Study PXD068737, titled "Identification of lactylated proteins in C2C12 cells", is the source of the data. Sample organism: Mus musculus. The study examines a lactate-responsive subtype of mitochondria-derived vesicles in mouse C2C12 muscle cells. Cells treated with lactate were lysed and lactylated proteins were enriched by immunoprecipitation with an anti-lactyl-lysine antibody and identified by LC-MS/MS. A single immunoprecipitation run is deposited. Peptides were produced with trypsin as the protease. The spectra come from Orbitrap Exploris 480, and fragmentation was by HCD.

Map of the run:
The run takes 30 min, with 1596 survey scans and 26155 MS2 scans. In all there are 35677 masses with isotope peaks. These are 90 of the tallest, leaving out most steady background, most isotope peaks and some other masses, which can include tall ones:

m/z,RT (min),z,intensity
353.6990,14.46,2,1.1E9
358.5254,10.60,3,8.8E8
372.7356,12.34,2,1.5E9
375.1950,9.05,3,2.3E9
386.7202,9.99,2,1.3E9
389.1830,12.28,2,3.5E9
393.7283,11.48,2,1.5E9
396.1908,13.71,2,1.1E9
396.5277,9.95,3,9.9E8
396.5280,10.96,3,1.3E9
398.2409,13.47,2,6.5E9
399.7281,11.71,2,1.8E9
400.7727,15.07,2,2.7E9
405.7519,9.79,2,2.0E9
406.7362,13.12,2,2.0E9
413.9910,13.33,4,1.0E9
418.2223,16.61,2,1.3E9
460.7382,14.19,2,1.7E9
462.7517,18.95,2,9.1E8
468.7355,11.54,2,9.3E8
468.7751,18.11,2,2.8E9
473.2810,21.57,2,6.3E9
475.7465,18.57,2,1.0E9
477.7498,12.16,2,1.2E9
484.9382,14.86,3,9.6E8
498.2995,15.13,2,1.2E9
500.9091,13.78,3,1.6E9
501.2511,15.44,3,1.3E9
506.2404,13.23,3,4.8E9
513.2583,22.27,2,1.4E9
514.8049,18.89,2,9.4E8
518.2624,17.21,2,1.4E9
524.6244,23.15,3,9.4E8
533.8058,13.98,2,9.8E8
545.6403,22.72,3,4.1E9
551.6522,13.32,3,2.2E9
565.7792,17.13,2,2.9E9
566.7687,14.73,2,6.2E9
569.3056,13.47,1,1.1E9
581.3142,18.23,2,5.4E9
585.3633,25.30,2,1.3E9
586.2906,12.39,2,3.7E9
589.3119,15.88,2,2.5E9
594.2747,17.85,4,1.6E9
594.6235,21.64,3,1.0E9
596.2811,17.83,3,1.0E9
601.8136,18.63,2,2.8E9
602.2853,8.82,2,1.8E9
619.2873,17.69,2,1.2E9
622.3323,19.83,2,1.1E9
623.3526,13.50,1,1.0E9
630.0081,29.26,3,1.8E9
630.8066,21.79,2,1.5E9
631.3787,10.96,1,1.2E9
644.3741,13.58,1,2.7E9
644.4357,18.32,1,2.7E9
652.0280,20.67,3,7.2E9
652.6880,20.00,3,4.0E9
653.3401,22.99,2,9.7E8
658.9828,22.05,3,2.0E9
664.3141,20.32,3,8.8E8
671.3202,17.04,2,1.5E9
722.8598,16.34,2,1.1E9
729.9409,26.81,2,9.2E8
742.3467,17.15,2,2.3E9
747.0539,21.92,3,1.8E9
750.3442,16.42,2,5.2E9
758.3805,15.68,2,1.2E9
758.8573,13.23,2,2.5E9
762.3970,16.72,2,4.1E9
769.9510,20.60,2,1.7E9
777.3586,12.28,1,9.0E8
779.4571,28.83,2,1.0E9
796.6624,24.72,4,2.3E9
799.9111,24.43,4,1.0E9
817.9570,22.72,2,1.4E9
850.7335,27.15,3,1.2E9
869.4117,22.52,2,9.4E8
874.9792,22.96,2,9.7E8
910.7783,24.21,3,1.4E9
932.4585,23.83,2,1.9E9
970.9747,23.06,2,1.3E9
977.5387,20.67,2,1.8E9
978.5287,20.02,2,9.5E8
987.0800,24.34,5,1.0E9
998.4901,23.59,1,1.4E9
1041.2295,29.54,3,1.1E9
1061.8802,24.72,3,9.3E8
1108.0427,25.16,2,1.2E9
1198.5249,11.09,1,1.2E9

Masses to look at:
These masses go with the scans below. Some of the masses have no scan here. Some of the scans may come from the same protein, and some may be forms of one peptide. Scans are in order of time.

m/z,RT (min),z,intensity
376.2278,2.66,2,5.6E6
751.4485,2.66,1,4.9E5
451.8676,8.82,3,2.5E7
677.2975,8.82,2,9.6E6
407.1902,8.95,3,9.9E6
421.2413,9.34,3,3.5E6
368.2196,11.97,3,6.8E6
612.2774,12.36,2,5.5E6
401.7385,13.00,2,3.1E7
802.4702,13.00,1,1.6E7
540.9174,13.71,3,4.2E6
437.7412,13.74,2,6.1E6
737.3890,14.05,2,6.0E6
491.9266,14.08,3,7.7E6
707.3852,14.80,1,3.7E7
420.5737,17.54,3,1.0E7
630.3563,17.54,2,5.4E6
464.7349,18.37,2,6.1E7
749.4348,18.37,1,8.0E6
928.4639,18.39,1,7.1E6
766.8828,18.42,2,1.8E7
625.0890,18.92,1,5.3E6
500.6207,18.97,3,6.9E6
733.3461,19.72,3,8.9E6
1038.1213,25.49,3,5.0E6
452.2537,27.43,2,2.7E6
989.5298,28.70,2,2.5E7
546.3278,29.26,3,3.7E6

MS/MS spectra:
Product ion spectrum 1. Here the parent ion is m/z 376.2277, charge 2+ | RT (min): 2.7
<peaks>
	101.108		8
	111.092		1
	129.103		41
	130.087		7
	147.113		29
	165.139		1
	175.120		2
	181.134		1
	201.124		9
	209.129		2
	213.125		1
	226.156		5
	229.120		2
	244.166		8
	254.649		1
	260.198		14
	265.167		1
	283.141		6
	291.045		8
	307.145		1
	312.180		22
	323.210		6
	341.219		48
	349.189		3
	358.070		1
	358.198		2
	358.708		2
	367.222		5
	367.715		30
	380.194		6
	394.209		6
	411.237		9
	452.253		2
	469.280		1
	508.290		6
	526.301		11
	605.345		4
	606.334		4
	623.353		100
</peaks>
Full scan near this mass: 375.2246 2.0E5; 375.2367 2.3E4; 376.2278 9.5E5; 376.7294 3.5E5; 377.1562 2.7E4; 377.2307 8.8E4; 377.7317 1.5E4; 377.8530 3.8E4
Peaks accounted for: 101.108: a1 | 129.103: y1-H2O | 130.087: y1-NH3 | 147.113: y1 | 209.129: b2-NH3 | 226.156: b2 | 244.166: y2 | 254.649: b5²⁺ | 265.167: b3-H2O | 283.141: internal PGQ | 312.180: y6²⁺ | 323.210: y3-H2O | 341.219: y3 | 367.222: prec-H2O²⁺ | 367.715: prec-NH3²⁺ | 380.194: internal PGQP | 394.209: b4-NH3 | 411.237: b4 | 452.253: y4-NH3 | 469.280: y4 | 508.290: b5 | 526.301: y5 | 605.345: b6 | 623.353: y6
Match: KPGQPPK (confident, 99%)

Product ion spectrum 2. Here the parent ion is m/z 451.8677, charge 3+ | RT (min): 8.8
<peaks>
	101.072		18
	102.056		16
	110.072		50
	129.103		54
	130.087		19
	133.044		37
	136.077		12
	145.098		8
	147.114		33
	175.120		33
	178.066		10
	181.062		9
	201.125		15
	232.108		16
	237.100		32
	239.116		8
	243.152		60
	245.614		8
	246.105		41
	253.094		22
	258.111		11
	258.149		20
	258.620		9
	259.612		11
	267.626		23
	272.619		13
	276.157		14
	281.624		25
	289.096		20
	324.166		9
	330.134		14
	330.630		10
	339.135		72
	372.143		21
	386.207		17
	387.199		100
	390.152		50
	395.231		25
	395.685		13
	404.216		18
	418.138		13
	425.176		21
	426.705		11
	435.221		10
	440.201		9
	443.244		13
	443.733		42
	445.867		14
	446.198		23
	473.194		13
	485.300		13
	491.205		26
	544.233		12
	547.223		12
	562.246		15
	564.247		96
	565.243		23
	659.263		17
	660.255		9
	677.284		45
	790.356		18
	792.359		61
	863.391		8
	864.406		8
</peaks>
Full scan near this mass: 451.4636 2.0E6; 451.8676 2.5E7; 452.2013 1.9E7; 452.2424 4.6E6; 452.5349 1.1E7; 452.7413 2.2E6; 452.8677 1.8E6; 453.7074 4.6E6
Peaks accounted for: 101.072: Q immonium | 102.056: E immonium | 110.072: H immonium | 129.103: y1-H2O | 130.087: y1-NH3 | 133.044: C(cam) immonium | 147.114: y1 | 237.100: b4-H2O²⁺ | 239.116: internal HT | 246.105: b4²⁺ | 253.094: b2 | 258.111: internal QE | 258.149: y2-H2O | 272.619: b5-H2O²⁺ | 276.157: y2 | 281.624: b5²⁺ | 289.096: internal C[Carbamidomethyl]Q | 330.134: b6-H2O²⁺ | 339.135: b6²⁺ | 372.143: b3-H2O | 386.207: y3-H2O | 390.152: b3 | 395.685: b7²⁺ | 404.216: y3 | 418.138: internal C[Carbamidomethyl]QE | 445.867: prec-H2O³⁺ | 446.198: prec-NH3³⁺ | 473.194: b4-H2O | 491.205: b4 | 544.233: b5-H2O | 547.223: y4-NH3 | 562.246: b5 | 564.247: y4 | 659.263: b6-H2O | 790.356: b7 | 792.359: y6 | 863.391: y7
Match: DHHTADLC[Carbamidomethyl]QEK (confident, 99%)
From: Protein-glutamine gamma-glutamyltransferase 2 (Tgm2, P21981)

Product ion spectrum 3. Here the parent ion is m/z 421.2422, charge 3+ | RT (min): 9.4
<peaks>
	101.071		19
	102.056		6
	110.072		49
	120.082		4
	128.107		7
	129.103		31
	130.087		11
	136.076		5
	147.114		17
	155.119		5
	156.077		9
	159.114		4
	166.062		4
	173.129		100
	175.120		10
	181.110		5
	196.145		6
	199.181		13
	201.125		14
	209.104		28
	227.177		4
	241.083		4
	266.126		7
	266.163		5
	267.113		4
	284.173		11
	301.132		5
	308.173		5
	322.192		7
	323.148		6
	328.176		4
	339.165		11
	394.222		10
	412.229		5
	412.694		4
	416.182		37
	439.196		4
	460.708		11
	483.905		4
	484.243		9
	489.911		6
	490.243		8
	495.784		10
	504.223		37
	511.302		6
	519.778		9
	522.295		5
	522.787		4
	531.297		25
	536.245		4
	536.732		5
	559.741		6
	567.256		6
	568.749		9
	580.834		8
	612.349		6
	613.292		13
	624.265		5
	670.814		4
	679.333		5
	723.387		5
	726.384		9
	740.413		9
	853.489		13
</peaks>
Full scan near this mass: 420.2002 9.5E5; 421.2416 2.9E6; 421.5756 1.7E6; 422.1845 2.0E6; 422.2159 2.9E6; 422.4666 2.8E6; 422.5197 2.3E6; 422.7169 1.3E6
Peaks accounted for: 101.071: Q immonium | 110.072: H immonium | 129.103: y1-H2O | 130.087: y1-NH3 | 147.114: y1 | 173.129: a2 | 181.110: internal AH-CO | 201.125: b2 | 209.104: internal AH | 266.126: internal QH | 266.163: y2-H2O | 284.173: y2 | 308.173: internal VAH | 322.192: internal AHI | 394.222: y3-H2O | 412.229: y3 | 495.784: y8²⁺ | 511.302: y4 | 522.787: y9-NH3²⁺ | 531.297: y9²⁺ | 580.834: y10²⁺ | 612.349: y5 | 723.387: y6-NH3 | 740.413: y6 | 853.489: y7
Match: TVAHIQTVQHK (confident, 99%)
From: Long-chain specific acyl-CoA dehydrogenase, mitochondrial (Acadl, P51174)

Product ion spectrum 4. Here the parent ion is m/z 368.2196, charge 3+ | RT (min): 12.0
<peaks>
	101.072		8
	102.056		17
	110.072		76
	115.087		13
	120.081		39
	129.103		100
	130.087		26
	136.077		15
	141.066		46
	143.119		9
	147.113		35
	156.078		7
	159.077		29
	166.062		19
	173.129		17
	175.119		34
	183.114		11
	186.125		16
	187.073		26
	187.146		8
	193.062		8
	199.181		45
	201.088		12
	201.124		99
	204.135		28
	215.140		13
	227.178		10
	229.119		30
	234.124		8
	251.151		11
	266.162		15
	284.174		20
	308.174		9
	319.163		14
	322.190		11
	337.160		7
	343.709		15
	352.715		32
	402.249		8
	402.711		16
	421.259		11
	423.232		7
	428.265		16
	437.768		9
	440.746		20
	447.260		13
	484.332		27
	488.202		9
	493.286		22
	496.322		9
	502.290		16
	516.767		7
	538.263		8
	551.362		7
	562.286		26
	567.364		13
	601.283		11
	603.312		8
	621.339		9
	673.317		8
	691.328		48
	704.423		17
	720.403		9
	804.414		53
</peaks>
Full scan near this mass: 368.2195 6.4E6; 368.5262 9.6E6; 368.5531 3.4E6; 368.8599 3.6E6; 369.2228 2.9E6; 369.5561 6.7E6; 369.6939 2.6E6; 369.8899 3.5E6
Peaks accounted for: 102.056: E immonium | 110.072: H immonium | 129.103: y1-H2O | 130.087: y1-NH3 | 147.113: y1 | 201.124: a2 | 229.119: b2 | 266.162: y2-H2O | 284.174: y2 | 308.174: internal AVH | 322.190: internal HAL | 352.715: y6²⁺ | 402.249: y7²⁺ | 421.259: internal VHAL | 437.768: y8²⁺ | 493.286: y9-H2O²⁺ | 496.322: y4 | 502.290: y9²⁺ | 567.364: y5 | 704.423: y6 | 720.403: b7
Match: VEAVHALVHK (confident, 99%)
From: Rho GTPase-activating protein 42 (Arhgap42, B2RQE8)

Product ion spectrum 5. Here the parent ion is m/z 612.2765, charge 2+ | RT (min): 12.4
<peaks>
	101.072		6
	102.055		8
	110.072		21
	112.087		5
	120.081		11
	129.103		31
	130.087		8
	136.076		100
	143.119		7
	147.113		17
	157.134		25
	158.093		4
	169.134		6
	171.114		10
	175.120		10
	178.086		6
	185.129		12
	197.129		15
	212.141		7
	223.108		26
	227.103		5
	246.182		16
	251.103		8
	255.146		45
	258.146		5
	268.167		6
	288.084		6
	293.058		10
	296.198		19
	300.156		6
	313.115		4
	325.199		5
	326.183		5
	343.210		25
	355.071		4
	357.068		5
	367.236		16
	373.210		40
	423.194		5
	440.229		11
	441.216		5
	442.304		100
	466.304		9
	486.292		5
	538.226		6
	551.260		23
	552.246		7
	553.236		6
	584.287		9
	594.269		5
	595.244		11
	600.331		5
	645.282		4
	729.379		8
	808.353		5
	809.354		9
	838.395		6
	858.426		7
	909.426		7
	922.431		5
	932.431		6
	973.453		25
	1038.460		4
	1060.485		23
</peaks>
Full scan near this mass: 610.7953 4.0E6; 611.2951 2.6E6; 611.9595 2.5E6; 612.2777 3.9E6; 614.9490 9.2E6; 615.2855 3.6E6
Peaks accounted for: 102.055: E immonium | 129.103: y1-H2O | 130.087: y1-NH3 | 136.076: Y immonium | 147.113: y1 | 223.108: a2 | 251.103: b2 | 258.146: y2-H2O | 373.210: y3 | 486.292: y4 | 600.331: y5 | 729.379: y6 | 858.426: y7 | 973.453: y8 | 1060.485: y9
Match: YSDEENLPEK (confident, 99%)
From: Allograft inflammatory factor 1-like (Aif1l, Q9EQX4)

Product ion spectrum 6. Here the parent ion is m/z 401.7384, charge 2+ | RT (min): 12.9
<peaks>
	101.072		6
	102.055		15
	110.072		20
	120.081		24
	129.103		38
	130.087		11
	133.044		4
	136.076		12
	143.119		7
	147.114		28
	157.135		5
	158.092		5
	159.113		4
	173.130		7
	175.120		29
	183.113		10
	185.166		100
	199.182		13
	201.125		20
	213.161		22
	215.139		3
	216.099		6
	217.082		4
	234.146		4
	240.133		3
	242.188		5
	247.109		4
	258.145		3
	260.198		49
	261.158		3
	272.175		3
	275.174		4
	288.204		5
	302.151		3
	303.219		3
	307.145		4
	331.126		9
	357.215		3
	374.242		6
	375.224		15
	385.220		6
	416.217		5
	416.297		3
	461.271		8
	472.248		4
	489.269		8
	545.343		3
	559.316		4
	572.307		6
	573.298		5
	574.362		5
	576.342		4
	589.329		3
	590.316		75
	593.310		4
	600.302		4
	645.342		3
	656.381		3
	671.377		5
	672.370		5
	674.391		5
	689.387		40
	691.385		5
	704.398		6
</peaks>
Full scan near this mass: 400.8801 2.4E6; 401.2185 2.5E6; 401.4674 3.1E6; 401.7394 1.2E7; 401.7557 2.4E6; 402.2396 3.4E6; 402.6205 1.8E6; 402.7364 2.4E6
Peaks accounted for: 101.072: Q immonium | 102.055: E immonium | 129.103: y1-H2O | 130.087: y1-NH3 | 147.114: y1 | 185.166: a2 | 213.161: b2 | 258.145: y2-NH3 | 275.174: y2 | 357.215: y3-NH3 | 374.242: y3 | 461.271: y4 | 572.307: y5-H2O | 590.316: y5
Match: VLESVQK (probable, 90%); alternatively LVESVQK (unlikely, 5%)
From: Paired amphipathic helix protein Sin3b (Sin3b, Q62141)

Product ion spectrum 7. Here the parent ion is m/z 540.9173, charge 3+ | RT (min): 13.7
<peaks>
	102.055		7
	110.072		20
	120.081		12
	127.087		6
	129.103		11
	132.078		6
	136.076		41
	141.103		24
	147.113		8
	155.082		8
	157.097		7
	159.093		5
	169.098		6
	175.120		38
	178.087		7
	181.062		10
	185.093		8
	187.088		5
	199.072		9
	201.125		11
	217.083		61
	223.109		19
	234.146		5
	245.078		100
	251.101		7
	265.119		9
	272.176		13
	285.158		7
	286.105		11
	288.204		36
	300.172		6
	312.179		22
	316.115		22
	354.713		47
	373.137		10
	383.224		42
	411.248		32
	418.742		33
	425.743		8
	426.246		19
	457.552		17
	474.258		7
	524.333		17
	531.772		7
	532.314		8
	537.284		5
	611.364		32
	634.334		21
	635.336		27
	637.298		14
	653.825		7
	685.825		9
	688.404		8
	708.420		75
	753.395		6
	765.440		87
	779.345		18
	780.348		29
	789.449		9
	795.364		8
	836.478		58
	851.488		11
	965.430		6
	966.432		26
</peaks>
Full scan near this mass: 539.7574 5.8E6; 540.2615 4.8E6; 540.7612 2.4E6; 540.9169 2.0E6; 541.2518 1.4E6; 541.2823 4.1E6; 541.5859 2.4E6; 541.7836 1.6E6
Peaks accounted for: 102.055: E immonium | 110.072: H immonium | 136.076: Y immonium | 175.120: y1 | 223.109: a2 | 251.101: b2 | 288.204: y2 | 457.552: y12³⁺ | 637.298: y11²⁺ | 653.825: y12-CH4SO²⁺ | 685.825: y12²⁺
Match: YSPSEAGLHEM[Oxidation]DIR (probable, 90%)
From: Filamin-A (Flna, Q8BTM8)

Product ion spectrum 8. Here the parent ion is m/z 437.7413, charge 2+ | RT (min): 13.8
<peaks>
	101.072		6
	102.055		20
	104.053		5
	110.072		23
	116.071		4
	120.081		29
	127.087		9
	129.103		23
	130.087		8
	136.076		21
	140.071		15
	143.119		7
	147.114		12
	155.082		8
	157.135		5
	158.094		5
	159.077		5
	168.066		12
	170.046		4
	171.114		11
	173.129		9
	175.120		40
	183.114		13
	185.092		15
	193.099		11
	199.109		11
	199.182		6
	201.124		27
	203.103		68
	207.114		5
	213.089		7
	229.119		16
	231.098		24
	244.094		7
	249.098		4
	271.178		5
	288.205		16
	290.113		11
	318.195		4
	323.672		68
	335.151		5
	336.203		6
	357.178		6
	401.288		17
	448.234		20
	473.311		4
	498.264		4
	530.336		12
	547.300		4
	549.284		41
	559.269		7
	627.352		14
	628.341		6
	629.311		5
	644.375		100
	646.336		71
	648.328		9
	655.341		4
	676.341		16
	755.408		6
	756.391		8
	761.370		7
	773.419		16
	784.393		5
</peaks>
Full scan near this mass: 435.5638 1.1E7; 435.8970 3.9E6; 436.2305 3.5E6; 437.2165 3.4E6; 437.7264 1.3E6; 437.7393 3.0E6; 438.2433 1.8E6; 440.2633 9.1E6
Peaks accounted for: 102.055: E immonium | 158.094: y1-NH3 | 175.120: y1 | 203.103: a2 | 213.089: b2-H2O | 231.098: b2 | 271.178: y2-NH3 | 288.205: y2 | 357.178: internal NEL | 401.288: y3 | 530.336: y4 | 627.352: y5-NH3 | 644.375: y5 | 755.408: y6-H2O | 756.391: y6-NH3 | 773.419: y6
Match: TENELLR (probable, 90%)
From: Coronin-2B (Coro2b, Q8BH44)

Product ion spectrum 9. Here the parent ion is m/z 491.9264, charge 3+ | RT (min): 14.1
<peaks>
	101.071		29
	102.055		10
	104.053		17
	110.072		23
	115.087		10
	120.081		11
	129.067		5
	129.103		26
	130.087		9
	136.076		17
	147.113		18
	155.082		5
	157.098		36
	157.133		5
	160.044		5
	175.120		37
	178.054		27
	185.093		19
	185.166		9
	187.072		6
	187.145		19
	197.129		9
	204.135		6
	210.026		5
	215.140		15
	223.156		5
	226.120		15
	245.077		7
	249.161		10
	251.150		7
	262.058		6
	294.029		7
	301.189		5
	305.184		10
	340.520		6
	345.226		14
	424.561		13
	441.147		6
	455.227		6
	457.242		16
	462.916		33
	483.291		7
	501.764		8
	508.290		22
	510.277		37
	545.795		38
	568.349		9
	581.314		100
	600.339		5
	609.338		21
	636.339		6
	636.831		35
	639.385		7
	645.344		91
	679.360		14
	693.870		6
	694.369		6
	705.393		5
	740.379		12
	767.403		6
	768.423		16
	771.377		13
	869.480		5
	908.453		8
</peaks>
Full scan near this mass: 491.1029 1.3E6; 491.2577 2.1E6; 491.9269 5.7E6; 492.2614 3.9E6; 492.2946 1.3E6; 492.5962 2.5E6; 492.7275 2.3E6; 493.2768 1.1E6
Peaks accounted for: 101.071: Q immonium | 120.081: F immonium | 136.076: Y immonium | 157.098: a2 | 175.120: y1 | 185.093: b2 | 226.120: internal PQ | 455.227: b5 | 462.916: y12³⁺ | 501.764: y8-NH3²⁺ | 510.277: y8²⁺ | 545.795: y9²⁺ | 581.314: y10²⁺ | 636.339: y11-H2O²⁺ | 636.831: y11-NH3²⁺ | 645.344: y11²⁺ | 679.360: y5 | 693.870: y12²⁺ | 694.369: y12²⁺ M+1
Match: SPQAAPSRPFPYR (confident, 99%)
From: Isoform 2 of Synaptopodin (Synpo, Q8CC35-2) (or a close relative)

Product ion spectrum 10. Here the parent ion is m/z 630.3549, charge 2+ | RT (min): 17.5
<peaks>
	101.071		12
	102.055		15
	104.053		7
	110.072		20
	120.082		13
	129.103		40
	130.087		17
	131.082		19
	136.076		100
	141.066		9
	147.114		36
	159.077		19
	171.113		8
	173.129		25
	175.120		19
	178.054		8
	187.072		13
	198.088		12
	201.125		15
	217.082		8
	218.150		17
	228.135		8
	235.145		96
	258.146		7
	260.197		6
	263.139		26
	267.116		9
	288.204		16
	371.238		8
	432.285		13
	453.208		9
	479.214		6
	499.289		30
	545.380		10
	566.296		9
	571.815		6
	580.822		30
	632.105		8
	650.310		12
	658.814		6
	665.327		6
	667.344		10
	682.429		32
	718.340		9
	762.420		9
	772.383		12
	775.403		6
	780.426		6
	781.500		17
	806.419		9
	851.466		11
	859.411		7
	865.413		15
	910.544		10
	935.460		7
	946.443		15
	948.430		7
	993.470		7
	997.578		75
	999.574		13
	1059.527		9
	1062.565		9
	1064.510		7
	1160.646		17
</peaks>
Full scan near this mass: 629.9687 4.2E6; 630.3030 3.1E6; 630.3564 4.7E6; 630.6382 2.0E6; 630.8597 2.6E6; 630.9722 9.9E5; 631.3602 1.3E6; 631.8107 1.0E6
Peaks accounted for: 102.055: E immonium | 110.072: H immonium | 129.103: y1-H2O | 130.087: y1-NH3 | 136.076: Y immonium | 147.114: y1 | 201.125: y2-NH3 | 217.082: internal SE | 218.150: y2 | 235.145: a2 | 263.139: b2 | 432.285: y4 | 479.214: b4 | 499.289: y9²⁺ | 571.815: y10-H2O²⁺ | 580.822: y10²⁺ | 682.429: y6 | 781.500: y7 | 910.544: y8 | 997.578: y9 | 1160.646: y10
Match: VYSEVHLTLAK (confident, 99%)
From: Isoform 2 of Synaptopodin (Synpo, Q8CC35-2) (or a close relative)

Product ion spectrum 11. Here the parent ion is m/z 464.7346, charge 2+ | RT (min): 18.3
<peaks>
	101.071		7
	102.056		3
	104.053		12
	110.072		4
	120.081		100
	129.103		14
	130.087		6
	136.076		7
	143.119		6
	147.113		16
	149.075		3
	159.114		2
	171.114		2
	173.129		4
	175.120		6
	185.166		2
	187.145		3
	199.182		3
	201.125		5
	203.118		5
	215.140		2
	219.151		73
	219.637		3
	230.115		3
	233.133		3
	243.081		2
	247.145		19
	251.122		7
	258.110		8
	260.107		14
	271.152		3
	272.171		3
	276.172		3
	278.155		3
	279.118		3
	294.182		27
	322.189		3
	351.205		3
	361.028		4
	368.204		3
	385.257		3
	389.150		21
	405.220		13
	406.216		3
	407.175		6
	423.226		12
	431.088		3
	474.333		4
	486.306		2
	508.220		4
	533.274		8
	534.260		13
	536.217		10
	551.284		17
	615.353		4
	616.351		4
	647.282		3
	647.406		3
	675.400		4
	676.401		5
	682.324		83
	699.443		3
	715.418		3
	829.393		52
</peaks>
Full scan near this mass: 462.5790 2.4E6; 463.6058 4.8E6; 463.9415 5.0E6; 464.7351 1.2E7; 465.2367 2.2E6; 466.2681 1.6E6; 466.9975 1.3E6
Peaks accounted for: 101.071: Q immonium | 102.056: E immonium | 104.053: M immonium | 120.081: F immonium | 129.103: y1-H2O | 130.087: y1-NH3 | 147.113: y1 | 219.151: a2 | 230.115: internal QE-CO | 247.145: b2 | 251.122: internal FM-CO | 258.110: internal QE | 260.107: internal MQ | 276.172: y2-H2O | 279.118: internal FM | 294.182: y2 | 389.150: internal MQE | 407.175: internal FMQ | 423.226: y3 | 533.274: y4-H2O | 534.260: y4-NH3 | 536.217: internal FMQE | 551.284: y4 | 682.324: y5 | 829.393: y6
Match: VFMQEFK (confident, 99%)
From: Actin-related protein 2/3 complex subunit 2 (Arpc2, Q9CVB6)

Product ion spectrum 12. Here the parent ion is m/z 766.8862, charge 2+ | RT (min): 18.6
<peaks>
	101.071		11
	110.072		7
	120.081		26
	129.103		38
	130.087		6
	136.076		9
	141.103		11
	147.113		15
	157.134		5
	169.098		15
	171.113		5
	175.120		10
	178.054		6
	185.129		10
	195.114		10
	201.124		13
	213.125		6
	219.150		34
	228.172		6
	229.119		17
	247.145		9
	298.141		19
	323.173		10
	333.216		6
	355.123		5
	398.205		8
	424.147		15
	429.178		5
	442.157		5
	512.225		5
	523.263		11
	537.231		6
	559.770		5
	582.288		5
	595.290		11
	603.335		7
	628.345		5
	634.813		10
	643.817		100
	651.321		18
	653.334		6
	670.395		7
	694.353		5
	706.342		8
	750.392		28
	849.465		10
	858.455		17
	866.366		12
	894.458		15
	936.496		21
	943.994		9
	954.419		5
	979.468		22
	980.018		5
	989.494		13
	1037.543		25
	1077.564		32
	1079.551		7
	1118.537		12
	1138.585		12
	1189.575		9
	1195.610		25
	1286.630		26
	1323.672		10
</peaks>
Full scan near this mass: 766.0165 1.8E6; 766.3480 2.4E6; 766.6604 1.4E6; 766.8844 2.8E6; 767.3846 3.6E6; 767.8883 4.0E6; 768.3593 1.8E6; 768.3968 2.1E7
Peaks accounted for: 110.072: H immonium | 120.081: F immonium | 129.103: y1-H2O | 130.087: y1-NH3 | 147.113: y1 | 219.150: a2 | 228.172: y2-H2O | 247.145: b2 | 298.141: internal PAE | 333.216: y3 | 559.770: y10²⁺ | 595.290: y11²⁺ | 634.813: y12-H2O²⁺ | 643.817: y12²⁺ | 670.395: y6 | 858.455: y8 | 989.494: y9 | 1118.537: y10 | 1189.575: y11 | 1286.630: y12
Match: FVPAEMGMHTVSVK (confident, 99%)
From: Filamin-A (Flna, Q8BTM8)

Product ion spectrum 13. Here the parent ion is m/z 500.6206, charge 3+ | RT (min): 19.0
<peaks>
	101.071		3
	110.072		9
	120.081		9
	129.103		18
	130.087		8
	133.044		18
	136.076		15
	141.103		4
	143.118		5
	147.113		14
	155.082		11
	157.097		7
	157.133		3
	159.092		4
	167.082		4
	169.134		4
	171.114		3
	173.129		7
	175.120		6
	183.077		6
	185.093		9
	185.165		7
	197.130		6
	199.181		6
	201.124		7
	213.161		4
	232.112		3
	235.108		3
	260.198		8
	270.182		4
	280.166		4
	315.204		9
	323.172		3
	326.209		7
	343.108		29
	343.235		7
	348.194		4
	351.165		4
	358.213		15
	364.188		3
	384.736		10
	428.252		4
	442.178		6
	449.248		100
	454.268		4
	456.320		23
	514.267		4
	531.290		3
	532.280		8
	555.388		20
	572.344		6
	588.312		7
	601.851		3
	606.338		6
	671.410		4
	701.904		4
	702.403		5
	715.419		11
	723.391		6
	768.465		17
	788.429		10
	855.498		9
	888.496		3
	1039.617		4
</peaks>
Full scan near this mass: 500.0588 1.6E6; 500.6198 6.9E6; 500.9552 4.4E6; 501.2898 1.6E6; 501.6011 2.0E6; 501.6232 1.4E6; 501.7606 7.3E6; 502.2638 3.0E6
Peaks accounted for: 129.103: y1-H2O | 130.087: y1-NH3 | 136.076: Y immonium | 147.113: y1 | 157.097: a2 | 167.082: b2-H2O | 185.093: b2 | 201.124: y2-NH3 | 270.182: a3 | 280.166: b3-H2O | 315.204: y3 | 348.194: internal LYA | 364.188: internal SLY | 384.736: y7²⁺ | 428.252: y8²⁺ | 454.268: internal PVKE | 514.267: b5-H2O | 532.280: b5 | 572.344: y5 | 601.851: y11²⁺ | 671.410: y6 | 701.904: y13²⁺ | 702.403: y13²⁺ M+1 | 768.465: y7 | 855.498: y8 | 1039.617: y10
Match: PSLYALSPVKEPAK (confident, 99%)
From: Isoform 2 of Synaptopodin (Synpo, Q8CC35-2) (or a close relative)

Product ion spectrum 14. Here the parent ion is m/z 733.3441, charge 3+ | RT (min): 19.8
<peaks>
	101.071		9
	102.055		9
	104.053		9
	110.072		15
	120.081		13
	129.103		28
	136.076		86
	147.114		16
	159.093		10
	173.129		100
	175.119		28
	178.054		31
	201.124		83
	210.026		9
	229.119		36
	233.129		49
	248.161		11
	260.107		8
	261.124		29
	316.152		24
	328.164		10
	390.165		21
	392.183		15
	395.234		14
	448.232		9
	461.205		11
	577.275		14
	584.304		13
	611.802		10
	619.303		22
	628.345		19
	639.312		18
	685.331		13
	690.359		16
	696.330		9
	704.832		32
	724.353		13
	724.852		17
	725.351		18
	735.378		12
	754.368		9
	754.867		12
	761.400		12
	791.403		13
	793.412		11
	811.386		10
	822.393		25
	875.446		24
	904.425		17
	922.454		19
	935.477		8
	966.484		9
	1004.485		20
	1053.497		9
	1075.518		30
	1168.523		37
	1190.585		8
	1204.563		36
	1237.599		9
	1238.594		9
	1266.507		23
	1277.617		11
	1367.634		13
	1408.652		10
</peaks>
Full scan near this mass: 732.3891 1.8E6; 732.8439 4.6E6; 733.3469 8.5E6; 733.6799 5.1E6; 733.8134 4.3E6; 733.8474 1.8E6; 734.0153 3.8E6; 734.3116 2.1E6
Peaks accounted for: no assignments
Match: no reliable match

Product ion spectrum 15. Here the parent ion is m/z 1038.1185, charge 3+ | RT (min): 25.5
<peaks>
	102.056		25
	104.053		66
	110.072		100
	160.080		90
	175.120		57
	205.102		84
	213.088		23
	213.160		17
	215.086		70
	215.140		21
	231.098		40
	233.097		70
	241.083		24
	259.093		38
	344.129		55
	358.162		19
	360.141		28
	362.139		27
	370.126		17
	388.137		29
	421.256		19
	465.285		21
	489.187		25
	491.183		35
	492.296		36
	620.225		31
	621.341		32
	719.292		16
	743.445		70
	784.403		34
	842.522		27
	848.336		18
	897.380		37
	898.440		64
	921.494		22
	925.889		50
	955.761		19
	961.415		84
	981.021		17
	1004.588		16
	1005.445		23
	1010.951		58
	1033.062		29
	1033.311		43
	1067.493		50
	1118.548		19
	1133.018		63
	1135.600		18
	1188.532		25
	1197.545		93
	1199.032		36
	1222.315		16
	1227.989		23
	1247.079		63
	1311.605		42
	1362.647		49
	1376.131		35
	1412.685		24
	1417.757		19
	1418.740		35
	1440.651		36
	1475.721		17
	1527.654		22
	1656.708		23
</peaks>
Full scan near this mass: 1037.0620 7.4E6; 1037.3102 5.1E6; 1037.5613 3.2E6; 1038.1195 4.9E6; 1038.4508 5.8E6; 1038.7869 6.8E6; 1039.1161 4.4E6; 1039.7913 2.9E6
Peaks accounted for: 102.056: E immonium | 104.053: M immonium | 110.072: H immonium | 175.120: y1 | 205.102: a2 | 213.088: internal TE-H2O | 213.160: internal LV | 215.086: b2-H2O | 231.098: internal TE | 233.097: b2 | 241.083: internal EE-H2O | 259.093: internal EE | 344.129: b3-H2O | 358.162: internal EEV | 360.141: internal TEE | 362.139: b3 | 370.126: internal EEE-H2O | 388.137: internal EEE | 421.256: y3 | 489.187: internal TEEE | 491.183: b4 | 492.296: y4 | 620.225: b5 | 621.341: y5 | 719.292: b6 | 784.403: y6 | 848.336: b7 | 897.380: y15²⁺ | 898.440: y7 | 925.889: y16²⁺ | 961.415: y17²⁺ | 1010.951: y18²⁺ | 1067.493: y19²⁺ | 1133.018: y20²⁺ | 1188.532: y21-H2O²⁺ | 1197.545: y21²⁺ | 1247.079: y22²⁺ | 1311.605: y23²⁺ | 1376.131: y24²⁺ | 1440.651: y25²⁺ | 1527.654: y13 | 1656.708: y14
Match: MTEEEVEMLVAGHEDSN[Ammonia-loss]GC[Carbamidomethyl]INYEAFVR (likely, 70%)
From: Myosin light polypeptide 6 (Myl6, Q60605), if the peptide is right

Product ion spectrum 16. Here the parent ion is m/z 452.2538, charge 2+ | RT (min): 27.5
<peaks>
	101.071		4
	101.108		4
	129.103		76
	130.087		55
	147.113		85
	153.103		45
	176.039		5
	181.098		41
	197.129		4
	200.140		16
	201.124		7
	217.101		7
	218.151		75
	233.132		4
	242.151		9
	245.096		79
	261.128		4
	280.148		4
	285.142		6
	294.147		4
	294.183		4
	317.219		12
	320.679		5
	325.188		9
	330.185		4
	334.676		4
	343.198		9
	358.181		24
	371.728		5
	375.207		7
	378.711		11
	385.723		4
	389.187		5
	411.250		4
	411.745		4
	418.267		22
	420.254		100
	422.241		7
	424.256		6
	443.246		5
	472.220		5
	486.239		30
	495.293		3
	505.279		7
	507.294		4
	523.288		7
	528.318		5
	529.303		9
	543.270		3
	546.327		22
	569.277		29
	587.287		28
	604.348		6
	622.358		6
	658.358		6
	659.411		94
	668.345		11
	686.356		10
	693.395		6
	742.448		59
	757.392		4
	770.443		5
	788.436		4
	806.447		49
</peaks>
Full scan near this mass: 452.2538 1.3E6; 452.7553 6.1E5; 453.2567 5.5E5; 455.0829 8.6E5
Peaks accounted for: 101.071: Q immonium | 101.108: K immonium | 129.103: y1-H2O | 130.087: y1-NH3 | 147.113: y1 | 181.098: b2-CH4SO | 200.140: y2-H2O | 201.124: y2-NH3 | 217.101: a2 | 218.151: y2 | 233.132: internal M[Oxidation]L-CO | 242.151: internal LQ | 245.096: b2 | 261.128: internal M[Oxidation]L | 294.183: b3-CH4SO | 317.219: y3 | 325.188: internal LQT-H2O | 330.185: a3 | 343.198: internal LQT | 358.181: b3 | 389.187: internal M[Oxidation]LQ | 418.267: y4 | 420.254: prec-CH4SO²⁺ | 422.241: b4-CH4SO | 443.246: prec-H2O²⁺ | 486.239: b4 | 523.288: b5-CH4SO | 528.318: y5-H2O | 529.303: y5-NH3 | 546.327: y5 | 569.277: b5-H2O | 587.287: b5 | 622.358: b6-CH4SO | 658.358: a6 | 659.411: y6 | 668.345: b6-H2O | 686.356: b6 | 693.395: b7-CH4SO | 742.448: y7-CH4SO | 757.392: b7 | 788.436: y7-H2O | 806.447: y7
Match: PM[Oxidation]LQTVAK (confident, 99%)
From: Myosin light polypeptide 6 (Myl6, Q60605)

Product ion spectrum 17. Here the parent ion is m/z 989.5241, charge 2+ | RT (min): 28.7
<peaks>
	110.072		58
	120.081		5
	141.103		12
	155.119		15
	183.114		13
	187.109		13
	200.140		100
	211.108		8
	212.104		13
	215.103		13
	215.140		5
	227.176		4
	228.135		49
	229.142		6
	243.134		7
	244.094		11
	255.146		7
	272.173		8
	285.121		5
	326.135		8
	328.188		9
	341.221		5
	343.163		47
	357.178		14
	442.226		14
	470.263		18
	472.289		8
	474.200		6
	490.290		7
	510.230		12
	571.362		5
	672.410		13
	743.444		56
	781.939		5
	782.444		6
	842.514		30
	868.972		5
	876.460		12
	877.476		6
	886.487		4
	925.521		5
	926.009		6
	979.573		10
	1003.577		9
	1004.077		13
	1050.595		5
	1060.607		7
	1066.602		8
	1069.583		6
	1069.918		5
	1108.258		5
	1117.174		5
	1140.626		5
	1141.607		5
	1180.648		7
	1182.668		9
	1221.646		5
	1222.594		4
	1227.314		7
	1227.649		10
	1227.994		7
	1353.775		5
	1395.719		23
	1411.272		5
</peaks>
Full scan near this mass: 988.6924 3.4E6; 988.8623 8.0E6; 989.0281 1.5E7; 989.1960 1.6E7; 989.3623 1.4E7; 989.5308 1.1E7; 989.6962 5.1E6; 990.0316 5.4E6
Peaks accounted for: 110.072: H immonium | 120.081: F immonium | 227.176: b2 | 285.121: y2 | 341.221: b3 | 470.263: b4 | 510.230: y4 | 876.460: y8 | 1395.719: y12
Match: IINELPQFFPVGLPQHE (probable, 90%)
From: Replication protein A 14 kDa subunit (Rpa3, Q9CQ71)

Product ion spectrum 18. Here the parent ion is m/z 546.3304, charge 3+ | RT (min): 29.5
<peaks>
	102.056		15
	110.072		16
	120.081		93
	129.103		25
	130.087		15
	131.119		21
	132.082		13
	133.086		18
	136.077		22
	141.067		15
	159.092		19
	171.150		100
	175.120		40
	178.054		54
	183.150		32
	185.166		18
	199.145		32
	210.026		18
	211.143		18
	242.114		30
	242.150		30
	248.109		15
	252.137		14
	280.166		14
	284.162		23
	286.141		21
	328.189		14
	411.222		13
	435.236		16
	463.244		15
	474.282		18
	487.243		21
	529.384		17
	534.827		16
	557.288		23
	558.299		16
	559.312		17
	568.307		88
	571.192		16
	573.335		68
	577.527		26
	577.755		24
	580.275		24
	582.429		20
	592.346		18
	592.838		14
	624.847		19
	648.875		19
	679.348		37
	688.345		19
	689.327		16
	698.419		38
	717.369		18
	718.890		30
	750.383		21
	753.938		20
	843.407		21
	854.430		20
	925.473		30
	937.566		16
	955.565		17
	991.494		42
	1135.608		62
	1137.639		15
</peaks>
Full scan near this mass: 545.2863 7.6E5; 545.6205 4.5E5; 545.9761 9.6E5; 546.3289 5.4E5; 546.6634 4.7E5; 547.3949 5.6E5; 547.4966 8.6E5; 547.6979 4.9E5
Peaks accounted for: no assignments
Match: unassigned

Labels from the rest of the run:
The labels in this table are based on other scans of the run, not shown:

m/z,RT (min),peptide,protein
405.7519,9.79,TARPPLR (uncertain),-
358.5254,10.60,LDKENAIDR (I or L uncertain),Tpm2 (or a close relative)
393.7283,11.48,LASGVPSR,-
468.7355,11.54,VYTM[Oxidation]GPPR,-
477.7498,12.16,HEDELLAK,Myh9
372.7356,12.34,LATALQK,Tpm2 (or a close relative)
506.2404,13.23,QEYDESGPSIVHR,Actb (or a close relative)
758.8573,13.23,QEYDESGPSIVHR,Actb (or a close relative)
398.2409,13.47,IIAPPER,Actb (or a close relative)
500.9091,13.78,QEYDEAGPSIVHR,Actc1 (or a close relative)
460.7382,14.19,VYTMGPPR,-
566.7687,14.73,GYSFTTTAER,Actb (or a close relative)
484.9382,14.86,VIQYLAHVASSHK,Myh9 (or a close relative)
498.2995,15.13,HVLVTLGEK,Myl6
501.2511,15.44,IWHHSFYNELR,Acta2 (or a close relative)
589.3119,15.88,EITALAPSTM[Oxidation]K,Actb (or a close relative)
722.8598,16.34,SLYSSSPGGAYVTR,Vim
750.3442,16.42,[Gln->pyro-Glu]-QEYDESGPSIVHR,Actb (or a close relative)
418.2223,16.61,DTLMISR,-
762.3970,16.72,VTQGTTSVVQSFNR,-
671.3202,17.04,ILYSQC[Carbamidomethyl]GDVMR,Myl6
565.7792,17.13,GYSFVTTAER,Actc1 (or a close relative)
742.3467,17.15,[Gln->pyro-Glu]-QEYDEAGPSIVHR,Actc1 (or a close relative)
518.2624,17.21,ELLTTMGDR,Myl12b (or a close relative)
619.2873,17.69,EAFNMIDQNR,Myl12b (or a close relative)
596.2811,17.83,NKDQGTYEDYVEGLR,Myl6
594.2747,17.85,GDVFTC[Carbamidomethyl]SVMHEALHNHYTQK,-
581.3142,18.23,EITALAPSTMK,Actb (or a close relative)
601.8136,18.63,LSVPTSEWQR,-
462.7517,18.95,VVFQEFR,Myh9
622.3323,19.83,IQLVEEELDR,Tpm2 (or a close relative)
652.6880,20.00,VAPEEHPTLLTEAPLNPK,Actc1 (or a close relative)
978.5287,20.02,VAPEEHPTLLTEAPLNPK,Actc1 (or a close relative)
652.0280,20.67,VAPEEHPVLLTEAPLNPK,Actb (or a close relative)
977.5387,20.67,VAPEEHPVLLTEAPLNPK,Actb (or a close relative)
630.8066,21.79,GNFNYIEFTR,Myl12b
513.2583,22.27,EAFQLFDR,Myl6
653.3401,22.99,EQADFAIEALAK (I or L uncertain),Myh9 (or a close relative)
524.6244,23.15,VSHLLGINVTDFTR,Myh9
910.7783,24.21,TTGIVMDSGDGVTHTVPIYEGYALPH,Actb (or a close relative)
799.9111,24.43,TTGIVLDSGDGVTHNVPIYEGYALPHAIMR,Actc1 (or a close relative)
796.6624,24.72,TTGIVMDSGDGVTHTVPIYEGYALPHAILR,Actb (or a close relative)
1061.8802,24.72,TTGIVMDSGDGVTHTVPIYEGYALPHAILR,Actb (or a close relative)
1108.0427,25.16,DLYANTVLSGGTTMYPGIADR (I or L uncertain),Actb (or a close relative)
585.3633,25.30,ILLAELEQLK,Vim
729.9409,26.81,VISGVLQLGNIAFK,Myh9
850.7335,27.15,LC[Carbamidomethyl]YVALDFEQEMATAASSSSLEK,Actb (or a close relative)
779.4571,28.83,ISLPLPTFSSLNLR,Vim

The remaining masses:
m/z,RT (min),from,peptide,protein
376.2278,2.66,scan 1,KPGQPPK,-
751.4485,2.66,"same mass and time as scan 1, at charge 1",KPGQPPK,-
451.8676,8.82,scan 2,DHHTADLC[Carbamidomethyl]QEK,Tgm2
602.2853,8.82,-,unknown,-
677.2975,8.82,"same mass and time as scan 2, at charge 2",DHHTADLC[Carbamidomethyl]QEK,Tgm2
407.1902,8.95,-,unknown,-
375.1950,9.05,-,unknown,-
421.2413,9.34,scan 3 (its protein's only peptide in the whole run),TVAHIQTVQHK,Acadl (rests on one peptide)
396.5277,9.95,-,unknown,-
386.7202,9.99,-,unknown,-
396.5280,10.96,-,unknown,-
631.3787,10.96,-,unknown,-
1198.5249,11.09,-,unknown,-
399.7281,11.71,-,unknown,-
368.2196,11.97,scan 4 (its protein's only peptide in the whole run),VEAVHALVHK,Arhgap42 (rests on one peptide)
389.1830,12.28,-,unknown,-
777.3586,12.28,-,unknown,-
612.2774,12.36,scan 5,YSDEENLPEK,Aif1l
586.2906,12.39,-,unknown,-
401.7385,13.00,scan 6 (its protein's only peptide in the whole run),VLESVQK,Sin3b (rests on one peptide)
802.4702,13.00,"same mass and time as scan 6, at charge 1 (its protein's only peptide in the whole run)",VLESVQK,Sin3b (rests on one peptide)
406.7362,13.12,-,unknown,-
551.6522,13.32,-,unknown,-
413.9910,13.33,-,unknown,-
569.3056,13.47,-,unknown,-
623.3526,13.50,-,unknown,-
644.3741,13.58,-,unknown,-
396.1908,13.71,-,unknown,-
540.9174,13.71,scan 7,YSPSEAGLHEM[Oxidation]DIR,Flna
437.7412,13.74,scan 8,TENELLR,Coro2b
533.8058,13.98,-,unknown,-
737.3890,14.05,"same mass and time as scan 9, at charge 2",SPQAAPSRPFPYR,Synpo (or a close relative)
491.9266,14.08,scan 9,SPQAAPSRPFPYR,Synpo (or a close relative)
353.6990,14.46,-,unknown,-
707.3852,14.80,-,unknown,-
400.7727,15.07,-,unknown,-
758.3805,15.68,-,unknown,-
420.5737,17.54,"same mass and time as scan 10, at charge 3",VYSEVHLTLAK,Synpo (or a close relative)
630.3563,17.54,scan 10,VYSEVHLTLAK,Synpo (or a close relative)
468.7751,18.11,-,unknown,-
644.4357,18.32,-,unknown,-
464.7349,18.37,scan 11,VFMQEFK,Arpc2
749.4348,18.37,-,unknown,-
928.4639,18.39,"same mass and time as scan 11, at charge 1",VFMQEFK,Arpc2
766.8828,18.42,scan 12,FVPAEMGMHTVSVK,Flna
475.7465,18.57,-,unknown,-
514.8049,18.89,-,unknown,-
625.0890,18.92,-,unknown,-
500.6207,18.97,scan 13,PSLYALSPVKEPAK,Synpo (or a close relative)
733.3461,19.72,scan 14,unknown,-
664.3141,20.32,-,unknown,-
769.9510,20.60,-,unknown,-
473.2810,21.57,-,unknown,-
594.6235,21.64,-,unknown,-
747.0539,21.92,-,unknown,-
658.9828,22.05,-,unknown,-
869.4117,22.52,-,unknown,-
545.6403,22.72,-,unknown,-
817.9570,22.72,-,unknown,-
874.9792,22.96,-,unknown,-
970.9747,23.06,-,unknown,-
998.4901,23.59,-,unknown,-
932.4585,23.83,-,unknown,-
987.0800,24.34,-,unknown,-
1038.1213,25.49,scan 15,MTEEEVEMLVAGHEDSN[Ammonia-loss]GC[Carbamidomethyl]INYEAFVR (uncertain),"Myl6, if the peptide is right"
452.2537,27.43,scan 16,PM[Oxidation]LQTVAK,Myl6
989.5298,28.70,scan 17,IINELPQFFPVGLPQHE,Rpa3
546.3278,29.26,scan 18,unknown,-
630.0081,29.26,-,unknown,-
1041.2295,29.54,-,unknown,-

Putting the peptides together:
- Scans 7 and 12: 2 peptides of Filamin-A (Flna, Q8BTM8). These scans cover residues 1832-1845 and 2202-2215 of its 2647 residues.
- Scans 9, 10 and 13: 3 peptides of Isoform 2 of Synaptopodin (Synpo, Q8CC35-2). These scans cover residues 214-224, 560-573 and 838-850 of its 901 residues. Each could also come from a close relative.